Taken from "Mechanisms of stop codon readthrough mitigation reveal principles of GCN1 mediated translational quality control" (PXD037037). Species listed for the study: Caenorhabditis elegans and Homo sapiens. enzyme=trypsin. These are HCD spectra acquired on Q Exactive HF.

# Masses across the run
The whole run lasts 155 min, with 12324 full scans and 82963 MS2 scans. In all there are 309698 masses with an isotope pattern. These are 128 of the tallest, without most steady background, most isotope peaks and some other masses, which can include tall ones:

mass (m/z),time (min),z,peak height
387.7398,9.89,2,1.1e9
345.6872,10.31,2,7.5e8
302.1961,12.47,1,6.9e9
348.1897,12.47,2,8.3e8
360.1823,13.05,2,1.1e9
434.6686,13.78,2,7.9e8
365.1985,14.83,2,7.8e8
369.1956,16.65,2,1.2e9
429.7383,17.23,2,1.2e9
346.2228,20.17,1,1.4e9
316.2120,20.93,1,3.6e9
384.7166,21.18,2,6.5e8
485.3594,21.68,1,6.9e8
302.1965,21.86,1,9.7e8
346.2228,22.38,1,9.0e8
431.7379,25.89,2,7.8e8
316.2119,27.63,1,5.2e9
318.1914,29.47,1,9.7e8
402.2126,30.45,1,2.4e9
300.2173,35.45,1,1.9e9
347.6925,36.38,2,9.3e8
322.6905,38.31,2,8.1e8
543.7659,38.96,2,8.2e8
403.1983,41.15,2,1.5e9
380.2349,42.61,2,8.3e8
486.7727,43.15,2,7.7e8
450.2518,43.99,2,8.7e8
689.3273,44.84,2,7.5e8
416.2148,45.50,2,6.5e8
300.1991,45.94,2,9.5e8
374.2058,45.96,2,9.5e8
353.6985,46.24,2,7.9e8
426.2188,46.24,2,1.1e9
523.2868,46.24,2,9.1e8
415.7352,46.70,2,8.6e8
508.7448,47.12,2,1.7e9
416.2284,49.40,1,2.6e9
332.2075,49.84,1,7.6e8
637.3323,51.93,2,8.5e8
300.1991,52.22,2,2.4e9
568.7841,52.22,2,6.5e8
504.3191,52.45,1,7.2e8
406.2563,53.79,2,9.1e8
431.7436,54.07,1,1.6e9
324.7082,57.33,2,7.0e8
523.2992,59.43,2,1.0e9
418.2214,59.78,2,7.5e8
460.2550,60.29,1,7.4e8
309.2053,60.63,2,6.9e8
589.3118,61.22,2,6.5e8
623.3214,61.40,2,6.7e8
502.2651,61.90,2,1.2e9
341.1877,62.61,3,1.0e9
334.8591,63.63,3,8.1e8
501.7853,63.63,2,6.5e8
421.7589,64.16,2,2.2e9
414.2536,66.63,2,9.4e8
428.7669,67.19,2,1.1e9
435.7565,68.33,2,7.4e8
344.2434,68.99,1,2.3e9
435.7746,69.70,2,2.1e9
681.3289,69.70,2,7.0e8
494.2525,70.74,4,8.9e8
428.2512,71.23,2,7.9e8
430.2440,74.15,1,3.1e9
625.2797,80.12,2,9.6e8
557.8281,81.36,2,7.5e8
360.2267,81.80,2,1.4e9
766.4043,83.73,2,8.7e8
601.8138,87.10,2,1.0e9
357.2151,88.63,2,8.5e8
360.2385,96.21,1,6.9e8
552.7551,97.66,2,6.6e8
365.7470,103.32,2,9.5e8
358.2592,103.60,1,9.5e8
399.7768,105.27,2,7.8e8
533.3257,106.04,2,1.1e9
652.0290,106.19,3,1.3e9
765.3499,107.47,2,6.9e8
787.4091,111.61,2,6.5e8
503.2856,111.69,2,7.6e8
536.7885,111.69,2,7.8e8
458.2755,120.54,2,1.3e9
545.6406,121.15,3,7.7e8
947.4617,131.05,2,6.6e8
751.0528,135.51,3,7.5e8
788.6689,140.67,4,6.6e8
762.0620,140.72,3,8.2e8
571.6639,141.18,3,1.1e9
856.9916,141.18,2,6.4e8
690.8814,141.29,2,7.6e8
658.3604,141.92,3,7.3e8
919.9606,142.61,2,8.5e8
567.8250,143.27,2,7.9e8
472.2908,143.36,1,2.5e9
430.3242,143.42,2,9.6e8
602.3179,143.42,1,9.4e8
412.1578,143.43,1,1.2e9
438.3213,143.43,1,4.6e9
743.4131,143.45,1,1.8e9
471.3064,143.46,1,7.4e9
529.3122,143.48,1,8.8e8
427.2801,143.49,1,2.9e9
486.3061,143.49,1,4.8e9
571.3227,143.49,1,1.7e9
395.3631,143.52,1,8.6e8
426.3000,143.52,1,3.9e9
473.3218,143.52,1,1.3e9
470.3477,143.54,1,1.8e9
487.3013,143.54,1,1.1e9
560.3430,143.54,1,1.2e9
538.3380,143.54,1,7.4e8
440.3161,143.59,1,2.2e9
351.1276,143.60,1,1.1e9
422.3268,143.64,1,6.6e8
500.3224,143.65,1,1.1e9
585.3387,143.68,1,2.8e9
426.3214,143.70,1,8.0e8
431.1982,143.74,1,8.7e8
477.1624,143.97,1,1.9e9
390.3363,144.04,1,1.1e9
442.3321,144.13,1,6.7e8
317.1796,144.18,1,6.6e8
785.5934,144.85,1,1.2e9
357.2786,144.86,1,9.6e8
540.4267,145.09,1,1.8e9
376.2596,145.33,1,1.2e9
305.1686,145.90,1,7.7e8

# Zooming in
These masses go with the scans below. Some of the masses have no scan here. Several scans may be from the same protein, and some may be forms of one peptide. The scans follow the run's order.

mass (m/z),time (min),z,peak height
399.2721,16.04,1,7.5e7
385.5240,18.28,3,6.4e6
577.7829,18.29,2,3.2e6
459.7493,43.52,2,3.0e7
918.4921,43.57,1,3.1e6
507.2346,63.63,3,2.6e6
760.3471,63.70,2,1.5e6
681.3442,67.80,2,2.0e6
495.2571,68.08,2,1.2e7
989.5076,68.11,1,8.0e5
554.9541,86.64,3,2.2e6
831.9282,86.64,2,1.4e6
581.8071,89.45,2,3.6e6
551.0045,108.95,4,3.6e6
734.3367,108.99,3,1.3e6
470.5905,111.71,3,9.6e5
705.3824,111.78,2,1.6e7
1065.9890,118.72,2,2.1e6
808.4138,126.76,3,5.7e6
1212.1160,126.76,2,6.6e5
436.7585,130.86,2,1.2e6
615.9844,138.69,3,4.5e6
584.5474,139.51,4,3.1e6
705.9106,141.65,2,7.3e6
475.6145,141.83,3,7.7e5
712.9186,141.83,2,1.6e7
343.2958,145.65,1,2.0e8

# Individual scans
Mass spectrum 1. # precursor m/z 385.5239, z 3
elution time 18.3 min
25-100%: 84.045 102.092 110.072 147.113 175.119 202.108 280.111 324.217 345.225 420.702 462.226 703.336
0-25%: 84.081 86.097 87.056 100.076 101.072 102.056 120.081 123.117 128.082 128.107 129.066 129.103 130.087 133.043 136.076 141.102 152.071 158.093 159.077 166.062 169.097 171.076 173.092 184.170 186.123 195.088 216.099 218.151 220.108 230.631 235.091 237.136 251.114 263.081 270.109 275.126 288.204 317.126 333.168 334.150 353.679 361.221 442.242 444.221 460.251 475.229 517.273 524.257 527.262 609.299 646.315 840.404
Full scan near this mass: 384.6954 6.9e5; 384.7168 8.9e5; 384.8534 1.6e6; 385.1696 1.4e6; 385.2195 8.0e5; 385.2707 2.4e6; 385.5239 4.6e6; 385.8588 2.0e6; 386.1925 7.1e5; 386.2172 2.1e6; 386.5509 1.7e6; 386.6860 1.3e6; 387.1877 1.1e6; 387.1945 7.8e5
Best hit: TNVHGEGN[Deamidated]GIR, very strong
Peak annotations:
ion	m/z
imm. E-H2O	84.05
imm. L/I	86.10
imm. N	87.06
imm. E	102.06
imm. H	110.07
y(1)-NH3	158.09
y(1)	175.12
b(2)	216.10
y(4)++	230.63
y(2)	288.20
y(3)	345.23
y(8)++	420.70
y(4)-H2O	442.24
y(4)	460.25
y(5)	517.27
y(10)++	527.26
y(6)	646.32
y(7)	703.34
y(8)	840.40

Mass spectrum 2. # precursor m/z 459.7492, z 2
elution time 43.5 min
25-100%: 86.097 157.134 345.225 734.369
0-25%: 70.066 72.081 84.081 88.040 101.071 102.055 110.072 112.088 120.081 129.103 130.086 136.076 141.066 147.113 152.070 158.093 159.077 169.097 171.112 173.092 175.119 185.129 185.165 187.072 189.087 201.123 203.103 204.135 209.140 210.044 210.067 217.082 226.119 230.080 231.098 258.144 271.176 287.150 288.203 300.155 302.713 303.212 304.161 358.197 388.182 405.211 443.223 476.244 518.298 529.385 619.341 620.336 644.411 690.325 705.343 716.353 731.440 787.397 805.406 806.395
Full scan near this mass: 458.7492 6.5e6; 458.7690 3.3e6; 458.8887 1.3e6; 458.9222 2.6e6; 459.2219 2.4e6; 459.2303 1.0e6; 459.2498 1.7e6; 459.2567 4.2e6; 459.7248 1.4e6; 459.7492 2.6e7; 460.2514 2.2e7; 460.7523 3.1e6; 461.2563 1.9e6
Best hit: LADTLTER, very strong
Peak annotations:
ion	m/z
imm. L/I	86.10
imm. D	88.04
imm. E	102.06
imm. R-NH3	112.09
a(2)	157.13
y(1)-NH3	158.09
AD-CO internal	159.08
y(1)	175.12
b(2)	185.13
AD internal	187.07
DT-CO internal	189.09
TE-CO internal	203.10
DT internal	217.08
TE internal	231.10
b(3)	300.16
y(2)	304.16
y(3)-NH3	388.18
y(3)	405.21
y(4)	518.30
y(5)	619.34
y(6)-H2O	716.35
y(6)	734.37
y(7)-H2O	787.40
y(7)	805.41

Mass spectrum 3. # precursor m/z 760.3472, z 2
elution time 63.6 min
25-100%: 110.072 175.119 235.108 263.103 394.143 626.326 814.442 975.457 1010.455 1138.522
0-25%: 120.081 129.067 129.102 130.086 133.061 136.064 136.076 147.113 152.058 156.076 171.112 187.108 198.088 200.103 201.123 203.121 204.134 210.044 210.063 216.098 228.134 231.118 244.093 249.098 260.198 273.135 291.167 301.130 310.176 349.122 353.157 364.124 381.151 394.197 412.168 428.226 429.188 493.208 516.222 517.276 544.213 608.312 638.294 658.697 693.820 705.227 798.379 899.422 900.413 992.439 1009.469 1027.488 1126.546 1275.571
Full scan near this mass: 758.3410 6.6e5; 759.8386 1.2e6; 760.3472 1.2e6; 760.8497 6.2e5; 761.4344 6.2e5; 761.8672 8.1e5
Best hit: DFMVQTGDPTHSGK, very strong
Peak annotations:
ion	m/z
imm. H	110.07
imm. F	120.08
y(1)-H2O	129.10
y(1)-NH3	130.09
y(1)	147.11
y(2)-NH3	187.11
MV-CO internal	203.12
y(2)	204.13
VQ internal	228.13
MV internal	231.12
a(2)	235.11
b(2)	263.10
y(3)	291.17
b(3)	394.14
y(4)	428.23
b(4)	493.21
y(6)-H2O	608.31
y(6)	626.33
y(13)-H2O++	693.82
y(8)	798.38
y(9)	899.42
y(10)-H2O	1009.47
y(10)-NH3	1010.46
y(10)	1027.49
y(11)	1126.55

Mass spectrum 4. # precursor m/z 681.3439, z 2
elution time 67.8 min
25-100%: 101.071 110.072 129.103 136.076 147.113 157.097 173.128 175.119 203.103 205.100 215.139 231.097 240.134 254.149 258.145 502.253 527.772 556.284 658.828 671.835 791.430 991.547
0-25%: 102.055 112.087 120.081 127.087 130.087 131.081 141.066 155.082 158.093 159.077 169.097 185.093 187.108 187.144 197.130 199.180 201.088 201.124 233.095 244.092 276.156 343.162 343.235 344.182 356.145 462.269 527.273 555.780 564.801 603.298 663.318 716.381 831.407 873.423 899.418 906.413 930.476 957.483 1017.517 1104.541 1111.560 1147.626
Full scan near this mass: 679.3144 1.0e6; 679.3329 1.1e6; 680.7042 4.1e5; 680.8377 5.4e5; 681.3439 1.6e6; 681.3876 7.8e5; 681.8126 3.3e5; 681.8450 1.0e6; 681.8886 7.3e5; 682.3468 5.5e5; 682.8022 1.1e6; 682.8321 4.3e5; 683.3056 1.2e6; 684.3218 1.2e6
Best hit: GTVSSVDLTPEEK, very strong
Peak annotations:
ion	m/z
imm. E	102.06
y(1)-H2O	129.10
y(1)-NH3	130.09
a(2)	131.08
b(2)-H2O	141.07
y(1)	147.11
b(2)	159.08
b(3)-H2O	240.13
b(3)	258.15
y(2)	276.16
PEE internal	356.15
y(4)	502.25
y(5)	603.30
y(6)	716.38
y(7)	831.41
y(8)	930.48
b(10)	957.48
y(9)	1017.52
y(10)	1104.54

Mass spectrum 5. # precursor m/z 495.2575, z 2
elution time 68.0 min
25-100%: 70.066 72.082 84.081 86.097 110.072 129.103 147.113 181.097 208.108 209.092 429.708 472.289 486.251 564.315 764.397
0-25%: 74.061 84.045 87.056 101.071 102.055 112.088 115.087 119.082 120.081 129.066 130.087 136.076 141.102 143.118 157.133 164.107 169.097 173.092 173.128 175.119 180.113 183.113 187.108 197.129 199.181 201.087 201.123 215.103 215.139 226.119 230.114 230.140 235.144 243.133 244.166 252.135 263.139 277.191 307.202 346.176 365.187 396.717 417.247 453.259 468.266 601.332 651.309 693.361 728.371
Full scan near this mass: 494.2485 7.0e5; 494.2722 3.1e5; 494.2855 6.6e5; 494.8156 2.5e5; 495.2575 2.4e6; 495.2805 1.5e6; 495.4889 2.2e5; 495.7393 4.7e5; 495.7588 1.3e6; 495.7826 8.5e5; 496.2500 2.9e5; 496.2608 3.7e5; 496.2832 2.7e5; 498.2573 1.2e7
Best hit: QPAEFREI, very strong
Peak annotations:
ion	m/z
imm. P	70.07
imm. E-H2O	84.05
imm. L/I	86.10
a(1)	101.07
imm. E	102.06
imm. R-NH3	112.09
imm. F	120.08
PA-CO internal	141.10
PA internal	169.10
AE-CO internal	173.09
AE internal	201.09
b(2)-H2O	208.11
b(2)-NH3	209.09
b(2)	226.12
y(2)-H2O	243.13
b(6)++	365.19
y(3)	417.25
b(7)++	429.71
prec-H2O++	486.25
y(4)	564.32
y(5)	693.36
y(6)	764.40

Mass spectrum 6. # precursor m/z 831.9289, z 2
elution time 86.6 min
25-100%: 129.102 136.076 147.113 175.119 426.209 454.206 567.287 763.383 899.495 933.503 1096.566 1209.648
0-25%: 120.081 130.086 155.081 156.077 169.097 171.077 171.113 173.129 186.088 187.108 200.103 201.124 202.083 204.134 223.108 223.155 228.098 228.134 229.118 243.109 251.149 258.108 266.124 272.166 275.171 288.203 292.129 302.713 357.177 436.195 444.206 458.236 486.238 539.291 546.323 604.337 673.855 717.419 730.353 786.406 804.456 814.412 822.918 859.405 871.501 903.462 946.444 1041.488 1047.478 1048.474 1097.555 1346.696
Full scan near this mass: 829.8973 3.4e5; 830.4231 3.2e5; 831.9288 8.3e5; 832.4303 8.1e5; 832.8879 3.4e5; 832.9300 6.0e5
Best hit: STGAHLYESLTLQSR, very strong
Peak annotations:
ion	m/z
imm. Y	136.08
b(2)-H2O	171.08
SL-CO internal	173.13
y(1)	175.12
SL internal	201.12
HL-CO internal	223.16
b(3)-H2O	228.10
HL internal	251.15
GAH internal	266.12
a(5)	426.21
b(5)-H2O	436.20
b(5)	454.21
a(6)	539.29
b(6)	567.29
y(5)	604.34
y(11)++	673.86
y(6)	717.42
b(7)	730.35
y(7)	804.46
prec-H2O++	822.92
b(8)	859.41
y(8)	933.50
b(9)	946.44
b(10)-H2O	1041.49
y(9)	1096.57
y(10)	1209.65
y(11)	1346.70

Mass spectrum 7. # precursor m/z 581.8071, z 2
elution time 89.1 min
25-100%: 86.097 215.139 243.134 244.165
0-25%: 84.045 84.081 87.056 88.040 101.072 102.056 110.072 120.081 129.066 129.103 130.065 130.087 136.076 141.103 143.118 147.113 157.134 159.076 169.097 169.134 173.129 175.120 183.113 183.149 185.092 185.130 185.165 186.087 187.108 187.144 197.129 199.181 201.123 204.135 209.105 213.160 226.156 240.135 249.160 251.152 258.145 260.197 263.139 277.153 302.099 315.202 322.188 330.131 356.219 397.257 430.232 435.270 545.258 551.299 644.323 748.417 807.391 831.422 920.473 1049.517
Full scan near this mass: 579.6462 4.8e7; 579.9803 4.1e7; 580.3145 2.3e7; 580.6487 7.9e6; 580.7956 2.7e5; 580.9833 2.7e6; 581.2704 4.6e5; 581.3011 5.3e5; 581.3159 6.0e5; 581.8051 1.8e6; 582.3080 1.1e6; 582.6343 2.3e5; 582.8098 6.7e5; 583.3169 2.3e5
Best hit: IELYVDDAPK, very strong
Peak annotations:
ion	m/z
imm. E-H2O	84.05
imm. K-NH3	84.08
imm. L/I	86.10
imm. D	88.04
imm. E	102.06
y(1)-H2O	129.10
y(1)-NH3	130.09
imm. Y	136.08
AP-CO internal	141.10
y(1)	147.11
AP internal	169.10
a(2)	215.14
y(2)-H2O	226.16
b(2)	243.13
y(2)	244.17
LY-CO internal	249.16
YV internal	263.14
LY internal	277.15
DDA internal	302.10
y(3)	315.20
VDD internal	330.13
b(3)	356.22
y(4)	430.23
y(5)	545.26
y(6)	644.32
y(7)	807.39
y(8)	920.47
y(9)	1049.52

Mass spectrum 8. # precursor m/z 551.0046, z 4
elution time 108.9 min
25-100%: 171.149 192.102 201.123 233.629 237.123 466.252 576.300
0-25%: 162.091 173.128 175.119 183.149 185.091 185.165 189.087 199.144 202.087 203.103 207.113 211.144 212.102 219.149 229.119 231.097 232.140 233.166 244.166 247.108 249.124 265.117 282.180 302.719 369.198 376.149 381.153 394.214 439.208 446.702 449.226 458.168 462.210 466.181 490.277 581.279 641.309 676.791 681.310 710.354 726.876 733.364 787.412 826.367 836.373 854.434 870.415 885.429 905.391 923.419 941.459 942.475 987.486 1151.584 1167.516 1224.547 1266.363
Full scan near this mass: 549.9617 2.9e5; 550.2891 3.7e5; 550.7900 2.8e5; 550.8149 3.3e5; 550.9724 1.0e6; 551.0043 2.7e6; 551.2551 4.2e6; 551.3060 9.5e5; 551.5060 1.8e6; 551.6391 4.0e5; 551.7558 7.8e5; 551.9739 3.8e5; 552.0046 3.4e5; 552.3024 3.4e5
Best hit: YTEFLGEHGPFPNMDPHGR, very strong
Peak annotations:
ion	m/z
y(1)	175.12
y(2)	232.14
y(4)++	233.63
a(2)	237.12
b(2)-H2O	247.11
b(2)	265.12
y(3)	369.20
b(3)-H2O	376.15
GEHG internal	381.15
HGPF internal	439.21
y(4)-NH3	449.23
PNMD internal	458.17
y(8)++	462.21
y(4)	466.25
y(5)	581.28
y(12)++	681.31
y(7)	826.37
y(8)	923.42
y(11)	1224.55

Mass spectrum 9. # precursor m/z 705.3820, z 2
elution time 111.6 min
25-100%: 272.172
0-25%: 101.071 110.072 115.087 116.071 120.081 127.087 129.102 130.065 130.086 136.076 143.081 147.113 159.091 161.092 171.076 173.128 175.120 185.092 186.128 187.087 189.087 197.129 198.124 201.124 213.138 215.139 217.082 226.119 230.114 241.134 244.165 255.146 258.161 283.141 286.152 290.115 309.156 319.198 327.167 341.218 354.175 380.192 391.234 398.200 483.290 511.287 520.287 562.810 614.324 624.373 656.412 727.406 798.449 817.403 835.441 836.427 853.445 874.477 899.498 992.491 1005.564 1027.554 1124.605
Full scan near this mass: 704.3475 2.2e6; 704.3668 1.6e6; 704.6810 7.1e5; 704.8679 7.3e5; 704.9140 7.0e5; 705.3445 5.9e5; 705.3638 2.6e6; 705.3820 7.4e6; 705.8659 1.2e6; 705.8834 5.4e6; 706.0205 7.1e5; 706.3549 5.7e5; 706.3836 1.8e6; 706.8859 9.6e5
Best hit: WVPQTALLNDPR, very strong
Peak annotations:
ion	m/z
imm. Q	101.07
imm. W	159.09
y(1)	175.12
VP internal	197.13
PQ-CO internal	198.12
PQ internal	226.12
QT internal	230.11
y(2)-NH3	255.15
a(2)	258.16
y(2)	272.17
b(2)	286.15
PQT-H2O internal	309.16
PQT internal	327.17
LLN internal	341.22
PQTA internal	398.20
PQTAL internal	511.29
y(10)++	562.81
y(5)	614.32
PQTALL internal	624.37
y(6)	727.41
y(7)	798.45
y(8)	899.50
b(9)-H2O	1005.56
y(9)	1027.55
y(10)	1124.61

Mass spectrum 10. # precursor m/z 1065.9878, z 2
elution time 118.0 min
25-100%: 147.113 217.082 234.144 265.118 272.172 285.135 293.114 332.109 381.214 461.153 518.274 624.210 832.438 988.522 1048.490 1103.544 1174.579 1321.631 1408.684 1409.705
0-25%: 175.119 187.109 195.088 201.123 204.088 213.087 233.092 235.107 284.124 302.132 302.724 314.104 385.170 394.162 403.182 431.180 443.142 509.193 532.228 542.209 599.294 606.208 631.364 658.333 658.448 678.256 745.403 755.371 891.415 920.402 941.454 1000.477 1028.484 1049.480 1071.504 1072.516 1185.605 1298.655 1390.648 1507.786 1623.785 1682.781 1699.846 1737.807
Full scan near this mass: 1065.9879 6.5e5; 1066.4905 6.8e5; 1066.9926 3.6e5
Best hit: YETDDVSFADGVSNIHFSK, very strong
Peak annotations:
ion	m/z
y(1)	147.11
VS internal	187.11
TD internal	217.08
y(2)	234.14
SF internal	235.11
a(2)	265.12
HF internal	285.14
b(2)	293.11
TDD internal	332.11
y(3)	381.21
b(3)	394.16
TDDV internal	431.18
ETDD internal	461.15
b(4)	509.19
y(4)	518.27
b(5)-H2O	606.21
b(5)	624.21
y(5)	631.36
y(6)	745.40
y(7)	832.44
y(9)	988.52
y(10)	1103.54
y(11)	1174.58
y(12)	1321.63
y(13)-H2O	1390.65
y(13)	1408.68
y(16)	1737.81

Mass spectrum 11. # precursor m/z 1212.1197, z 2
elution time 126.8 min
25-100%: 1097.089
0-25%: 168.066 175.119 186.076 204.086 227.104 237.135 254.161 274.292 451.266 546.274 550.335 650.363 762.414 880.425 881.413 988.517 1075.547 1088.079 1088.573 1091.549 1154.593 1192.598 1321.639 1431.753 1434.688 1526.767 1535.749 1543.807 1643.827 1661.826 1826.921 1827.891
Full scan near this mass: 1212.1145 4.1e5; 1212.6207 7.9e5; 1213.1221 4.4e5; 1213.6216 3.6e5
Best hit: DDPRLPADQQLVSPEPDVYIR, very strong
Peak annotations:
ion	m/z
y(1)	175.12
PE internal	227.10
PR internal	254.16
y(3)	451.27
y(4)	550.34
PRLPAD internal	650.36
y(6)	762.41
b(8)	880.43
y(8)	988.52
y(9)	1075.55
y(19)-H2O++	1088.08
y(19)-NH3++	1088.57
y(19)++	1097.09
y(20)++	1154.59
y(13)-NH3	1526.77
y(13)	1543.81
b(15)-H2O	1643.83
b(15)	1661.83
y(16)	1826.92

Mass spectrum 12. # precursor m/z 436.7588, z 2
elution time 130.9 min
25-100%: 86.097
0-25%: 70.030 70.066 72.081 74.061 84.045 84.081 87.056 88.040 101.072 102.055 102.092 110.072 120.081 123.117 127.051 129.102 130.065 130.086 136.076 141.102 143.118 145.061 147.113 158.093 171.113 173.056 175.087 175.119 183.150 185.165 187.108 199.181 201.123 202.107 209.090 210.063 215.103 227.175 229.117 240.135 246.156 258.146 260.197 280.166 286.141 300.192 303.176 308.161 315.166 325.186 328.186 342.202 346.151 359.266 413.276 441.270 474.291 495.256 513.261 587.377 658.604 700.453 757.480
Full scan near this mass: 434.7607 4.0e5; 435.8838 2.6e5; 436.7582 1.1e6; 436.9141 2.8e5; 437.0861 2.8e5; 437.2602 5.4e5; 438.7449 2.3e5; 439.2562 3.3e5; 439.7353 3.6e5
Best hit: N[Deamidated]GLLDVIK, very strong
Peak annotations:
ion	m/z
imm. V	72.08
imm. K-NH3	84.08
imm. L/I	86.10
a(1)	88.04
y(1)-H2O	129.10
y(1)-NH3	130.09
GL-CO internal	143.12
a(2)	145.06
y(1)	147.11
GL internal	171.11
b(2)	173.06
DV-CO internal	187.11
LL-CO internal	199.18
LD-CO internal	201.12
DV internal	215.10
LL internal	227.18
LD internal	229.12
a(3)	258.15
y(2)	260.20
b(3)	286.14
LDV internal	328.19
LLD internal	342.20
y(3)	359.27
LLDV internal	441.27
y(4)	474.29
y(5)	587.38
y(6)	700.45
y(7)	757.48

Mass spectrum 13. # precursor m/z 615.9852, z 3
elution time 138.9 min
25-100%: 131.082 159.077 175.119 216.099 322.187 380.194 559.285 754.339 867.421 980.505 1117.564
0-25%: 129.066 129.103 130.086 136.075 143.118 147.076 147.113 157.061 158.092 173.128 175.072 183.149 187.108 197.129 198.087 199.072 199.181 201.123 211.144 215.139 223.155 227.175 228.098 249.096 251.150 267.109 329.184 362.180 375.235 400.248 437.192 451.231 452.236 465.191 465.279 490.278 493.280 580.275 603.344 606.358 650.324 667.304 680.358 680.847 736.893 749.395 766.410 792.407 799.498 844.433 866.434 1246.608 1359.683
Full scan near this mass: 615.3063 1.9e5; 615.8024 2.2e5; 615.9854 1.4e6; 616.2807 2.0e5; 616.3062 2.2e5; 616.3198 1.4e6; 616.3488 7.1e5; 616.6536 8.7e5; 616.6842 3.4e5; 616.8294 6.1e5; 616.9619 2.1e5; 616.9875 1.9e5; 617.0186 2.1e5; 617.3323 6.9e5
Best hit: ASSQLLEHLISSEEFR, very strong
Peak annotations:
ion	m/z
a(2)	131.08
SS-CO internal	147.08
SS-H2O internal	157.06
y(1)-NH3	158.09
b(2)	159.08
IS-CO internal	173.13
SS internal	175.07
y(1)	175.12
SQ-H2O internal	198.09
LL-CO internal	199.18
IS internal	201.12
SQ internal	216.10
HL-CO internal	223.16
LL internal	227.18
b(3)-H2O	228.10
EH-H2O internal	249.10
HL internal	251.15
EH internal	267.11
y(2)	322.19
SQL internal	329.18
LEH-H2O internal	362.18
LEH internal	380.19
y(3)	451.23
LLEH internal	493.28
y(9)++	559.29
y(4)	580.28
y(5)	667.30
y(11)++	680.36
y(12)++	736.89
y(6)	754.34
y(13)-NH3++	792.41
y(14)++	844.43
b(8)	866.43
y(7)	867.42
y(8)	980.51
y(9)	1117.56
y(10)	1246.61
y(11)	1359.68

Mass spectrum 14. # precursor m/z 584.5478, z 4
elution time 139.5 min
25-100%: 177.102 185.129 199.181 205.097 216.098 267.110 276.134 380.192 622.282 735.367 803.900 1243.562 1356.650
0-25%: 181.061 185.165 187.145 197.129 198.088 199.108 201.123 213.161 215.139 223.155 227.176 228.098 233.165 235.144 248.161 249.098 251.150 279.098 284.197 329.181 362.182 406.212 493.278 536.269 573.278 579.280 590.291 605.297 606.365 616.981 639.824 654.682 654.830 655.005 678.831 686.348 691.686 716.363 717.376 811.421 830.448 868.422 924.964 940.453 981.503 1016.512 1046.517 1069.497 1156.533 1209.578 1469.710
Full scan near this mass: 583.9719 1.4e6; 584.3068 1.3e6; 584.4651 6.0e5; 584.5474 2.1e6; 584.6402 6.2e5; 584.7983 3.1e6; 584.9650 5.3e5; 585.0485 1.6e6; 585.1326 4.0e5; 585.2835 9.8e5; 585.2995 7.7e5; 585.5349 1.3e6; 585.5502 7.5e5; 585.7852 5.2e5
Compared with scan 13, this peptide measures about 489.23 Da heavier. Moved by the same mass: scan 13's y(2) to 811.42 (y(6) here), y(3) to 940.45 (y(7) here), y(4) to 1069.50 (y(8) here), y(5) to 1156.53 (y(9) here), y(6) to 1243.56 (y(10) here).
Best hit: ASSQLLEHLISSEEFREMTK, very strong
Peak annotations:
ion	m/z
b(3)-H2O	228.10
y(2)	248.16
SQL internal	329.18
LEH-H2O internal	362.18
LEH internal	380.19
y(6)++	406.21
LLEH internal	493.28
y(13)+++	536.27
y(14)+++	579.28
y(15)+++	616.98
y(10)++	622.28
y(16)+++	654.68
y(11)++	678.83
y(12)++	735.37
y(13)++	803.90
y(6)	811.42
y(14)++	868.42
y(15)++	924.96
y(7)	940.45
y(16)++	981.50
y(8)	1069.50
y(9)	1156.53
y(10)	1243.56
y(11)	1356.65
y(12)	1469.71

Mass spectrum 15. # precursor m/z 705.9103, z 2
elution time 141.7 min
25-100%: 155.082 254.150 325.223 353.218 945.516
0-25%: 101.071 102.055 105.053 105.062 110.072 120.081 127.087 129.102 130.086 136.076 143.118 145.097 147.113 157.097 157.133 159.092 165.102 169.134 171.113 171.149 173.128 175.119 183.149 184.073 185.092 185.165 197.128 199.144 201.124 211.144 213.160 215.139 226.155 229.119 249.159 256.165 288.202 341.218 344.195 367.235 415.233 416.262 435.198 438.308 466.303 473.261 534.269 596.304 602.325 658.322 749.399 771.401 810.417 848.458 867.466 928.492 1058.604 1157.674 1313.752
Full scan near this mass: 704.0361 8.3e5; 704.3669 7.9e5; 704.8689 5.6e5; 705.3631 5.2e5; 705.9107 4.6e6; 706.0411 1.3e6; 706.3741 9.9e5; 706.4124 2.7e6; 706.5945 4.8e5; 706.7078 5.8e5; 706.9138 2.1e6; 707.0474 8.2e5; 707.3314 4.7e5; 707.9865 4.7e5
Best hit: PGVVIPVFADQIR, very strong
Peak annotations:
ion	m/z
imm. Q	101.07
imm. F	120.08
a(2)	127.09
GV-CO internal	129.10
b(2)	155.08
GV internal	157.10
PV-CO internal	169.13
VV-CO internal	171.15
y(1)	175.12
IP-CO internal	183.15
VI-CO internal	185.17
PV internal	197.13
VV internal	199.14
IP internal	211.14
VI internal	213.16
a(3)	226.16
b(3)	254.15
GVV internal	256.17
y(2)	288.20
a(4)	325.22
PVF internal	344.20
b(4)	353.22
PVFA internal	415.23
y(3)	416.26
a(5)	438.31
b(5)	466.30
y(8)++	473.26
y(5)	602.33
PVFADQ internal	658.32
y(6)	749.40
y(7)	848.46
y(8)-NH3	928.49
y(8)	945.52
y(9)	1058.60
y(10)	1157.67
y(12)	1313.75

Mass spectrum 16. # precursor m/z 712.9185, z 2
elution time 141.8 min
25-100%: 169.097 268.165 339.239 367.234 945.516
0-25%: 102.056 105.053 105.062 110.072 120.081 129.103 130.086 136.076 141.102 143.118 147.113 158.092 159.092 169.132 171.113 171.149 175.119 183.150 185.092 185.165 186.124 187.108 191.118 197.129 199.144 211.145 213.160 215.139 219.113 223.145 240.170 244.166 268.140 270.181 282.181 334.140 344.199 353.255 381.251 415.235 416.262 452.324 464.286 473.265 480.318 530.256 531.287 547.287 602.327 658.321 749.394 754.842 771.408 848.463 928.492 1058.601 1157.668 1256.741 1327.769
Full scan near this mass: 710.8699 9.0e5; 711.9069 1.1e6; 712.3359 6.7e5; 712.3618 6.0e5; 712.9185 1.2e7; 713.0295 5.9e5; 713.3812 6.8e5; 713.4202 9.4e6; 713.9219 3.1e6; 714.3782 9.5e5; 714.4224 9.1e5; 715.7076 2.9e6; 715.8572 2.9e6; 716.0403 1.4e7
Best hit: PAVVIPVFADQIR, very strong
Peak annotations:
ion	m/z
imm. F	120.08
a(2)	141.10
AV-CO internal	143.12
y(1)-NH3	158.09
b(2)	169.10
PV-CO internal	169.13
AV internal	171.11
VV-CO internal	171.15
y(1)	175.12
IP-CO internal	183.15
VI-CO internal	185.17
FA-CO internal	191.12
PV internal	197.13
VV internal	199.14
IP internal	211.15
VI internal	213.16
FA internal	219.11
a(3)	240.17
b(3)	268.17
AVV internal	270.18
FAD internal	334.14
a(4)	339.24
PVF internal	344.20
b(4)	367.23
PVFA internal	415.24
y(3)	416.26
a(5)	452.32
y(8)++	473.27
b(5)	480.32
y(4)	531.29
y(5)	602.33
PVFADQ internal	658.32
y(6)	749.39
y(7)	848.46
y(8)-NH3	928.49
y(8)	945.52
y(9)	1058.60
y(10)	1157.67
y(11)	1256.74
y(12)	1327.77

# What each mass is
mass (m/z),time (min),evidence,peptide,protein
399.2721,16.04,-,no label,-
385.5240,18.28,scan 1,TNVHGEGN[Deamidated]GIR,ppm-1.A
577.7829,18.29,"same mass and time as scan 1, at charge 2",TNVHGEGN[Deamidated]GIR,ppm-1.A
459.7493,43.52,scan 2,LADTLTER,ugt-29
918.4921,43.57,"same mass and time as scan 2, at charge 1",LADTLTER,ugt-29
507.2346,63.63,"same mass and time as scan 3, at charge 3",DFMVQTGDPTHSGK,cyn-10
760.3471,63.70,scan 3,DFMVQTGDPTHSGK,cyn-10
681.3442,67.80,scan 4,GTVSSVDLTPEEK,tbc-2
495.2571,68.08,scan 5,QPAEFREI,inx-13
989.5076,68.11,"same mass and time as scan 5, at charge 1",QPAEFREI,inx-13
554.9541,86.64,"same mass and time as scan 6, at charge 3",STGAHLYESLTLQSR,inx-13
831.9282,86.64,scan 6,STGAHLYESLTLQSR,inx-13
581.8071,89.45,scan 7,IELYVDDAPK,cyn-10
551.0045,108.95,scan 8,YTEFLGEHGPFPNMDPHGR,ugt-29
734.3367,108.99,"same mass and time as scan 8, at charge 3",YTEFLGEHGPFPNMDPHGR,ugt-29
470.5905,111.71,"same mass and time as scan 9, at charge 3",WVPQTALLNDPR,ugt-29
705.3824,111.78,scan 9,WVPQTALLNDPR,ugt-29
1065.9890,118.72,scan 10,YETDDVSFADGVSNIHFSK,ugt-29
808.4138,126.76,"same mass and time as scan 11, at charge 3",DDPRLPADQQLVSPEPDVYIR,ppm-1.A
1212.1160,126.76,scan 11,DDPRLPADQQLVSPEPDVYIR,ppm-1.A
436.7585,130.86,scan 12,N[Deamidated]GLLDVIK,ugt-29
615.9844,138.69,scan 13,ASSQLLEHLISSEEFR,ppm-1.A
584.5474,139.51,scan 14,ASSQLLEHLISSEEFREMTK,ppm-1.A
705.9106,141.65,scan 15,PGVVIPVFADQIR,a variant or close relative of ugt-29
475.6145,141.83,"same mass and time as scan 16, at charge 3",PAVVIPVFADQIR,ugt-29
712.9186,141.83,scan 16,PAVVIPVFADQIR,ugt-29
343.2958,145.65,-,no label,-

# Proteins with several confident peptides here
- Scans 1, 11, 13 and 14: 4 peptides of Protein phosphatase ppm-1.A (ppm-1.A, Q19775). These scans cover residues 96-106, 156-175 and 294-314 of its 468 residues.
- Scans 2, 8, 9, 10, 12, 15 and 16: 7 peptides of glucuronosyltransferase (ugt-29, H2L0C9) or of its close relatives.
- Scans 3 and 7: 2 peptides of Peptidyl-prolyl cis-trans isomerase 10 (cyn-10, P52017). These scans cover residues 14-23 and 48-61 of its 161 residues.
- Scans 5 and 6: 2 peptides of Innexin (inx-13, O44887). These scans cover residues 154-168 and 378-385 of its 385 residues.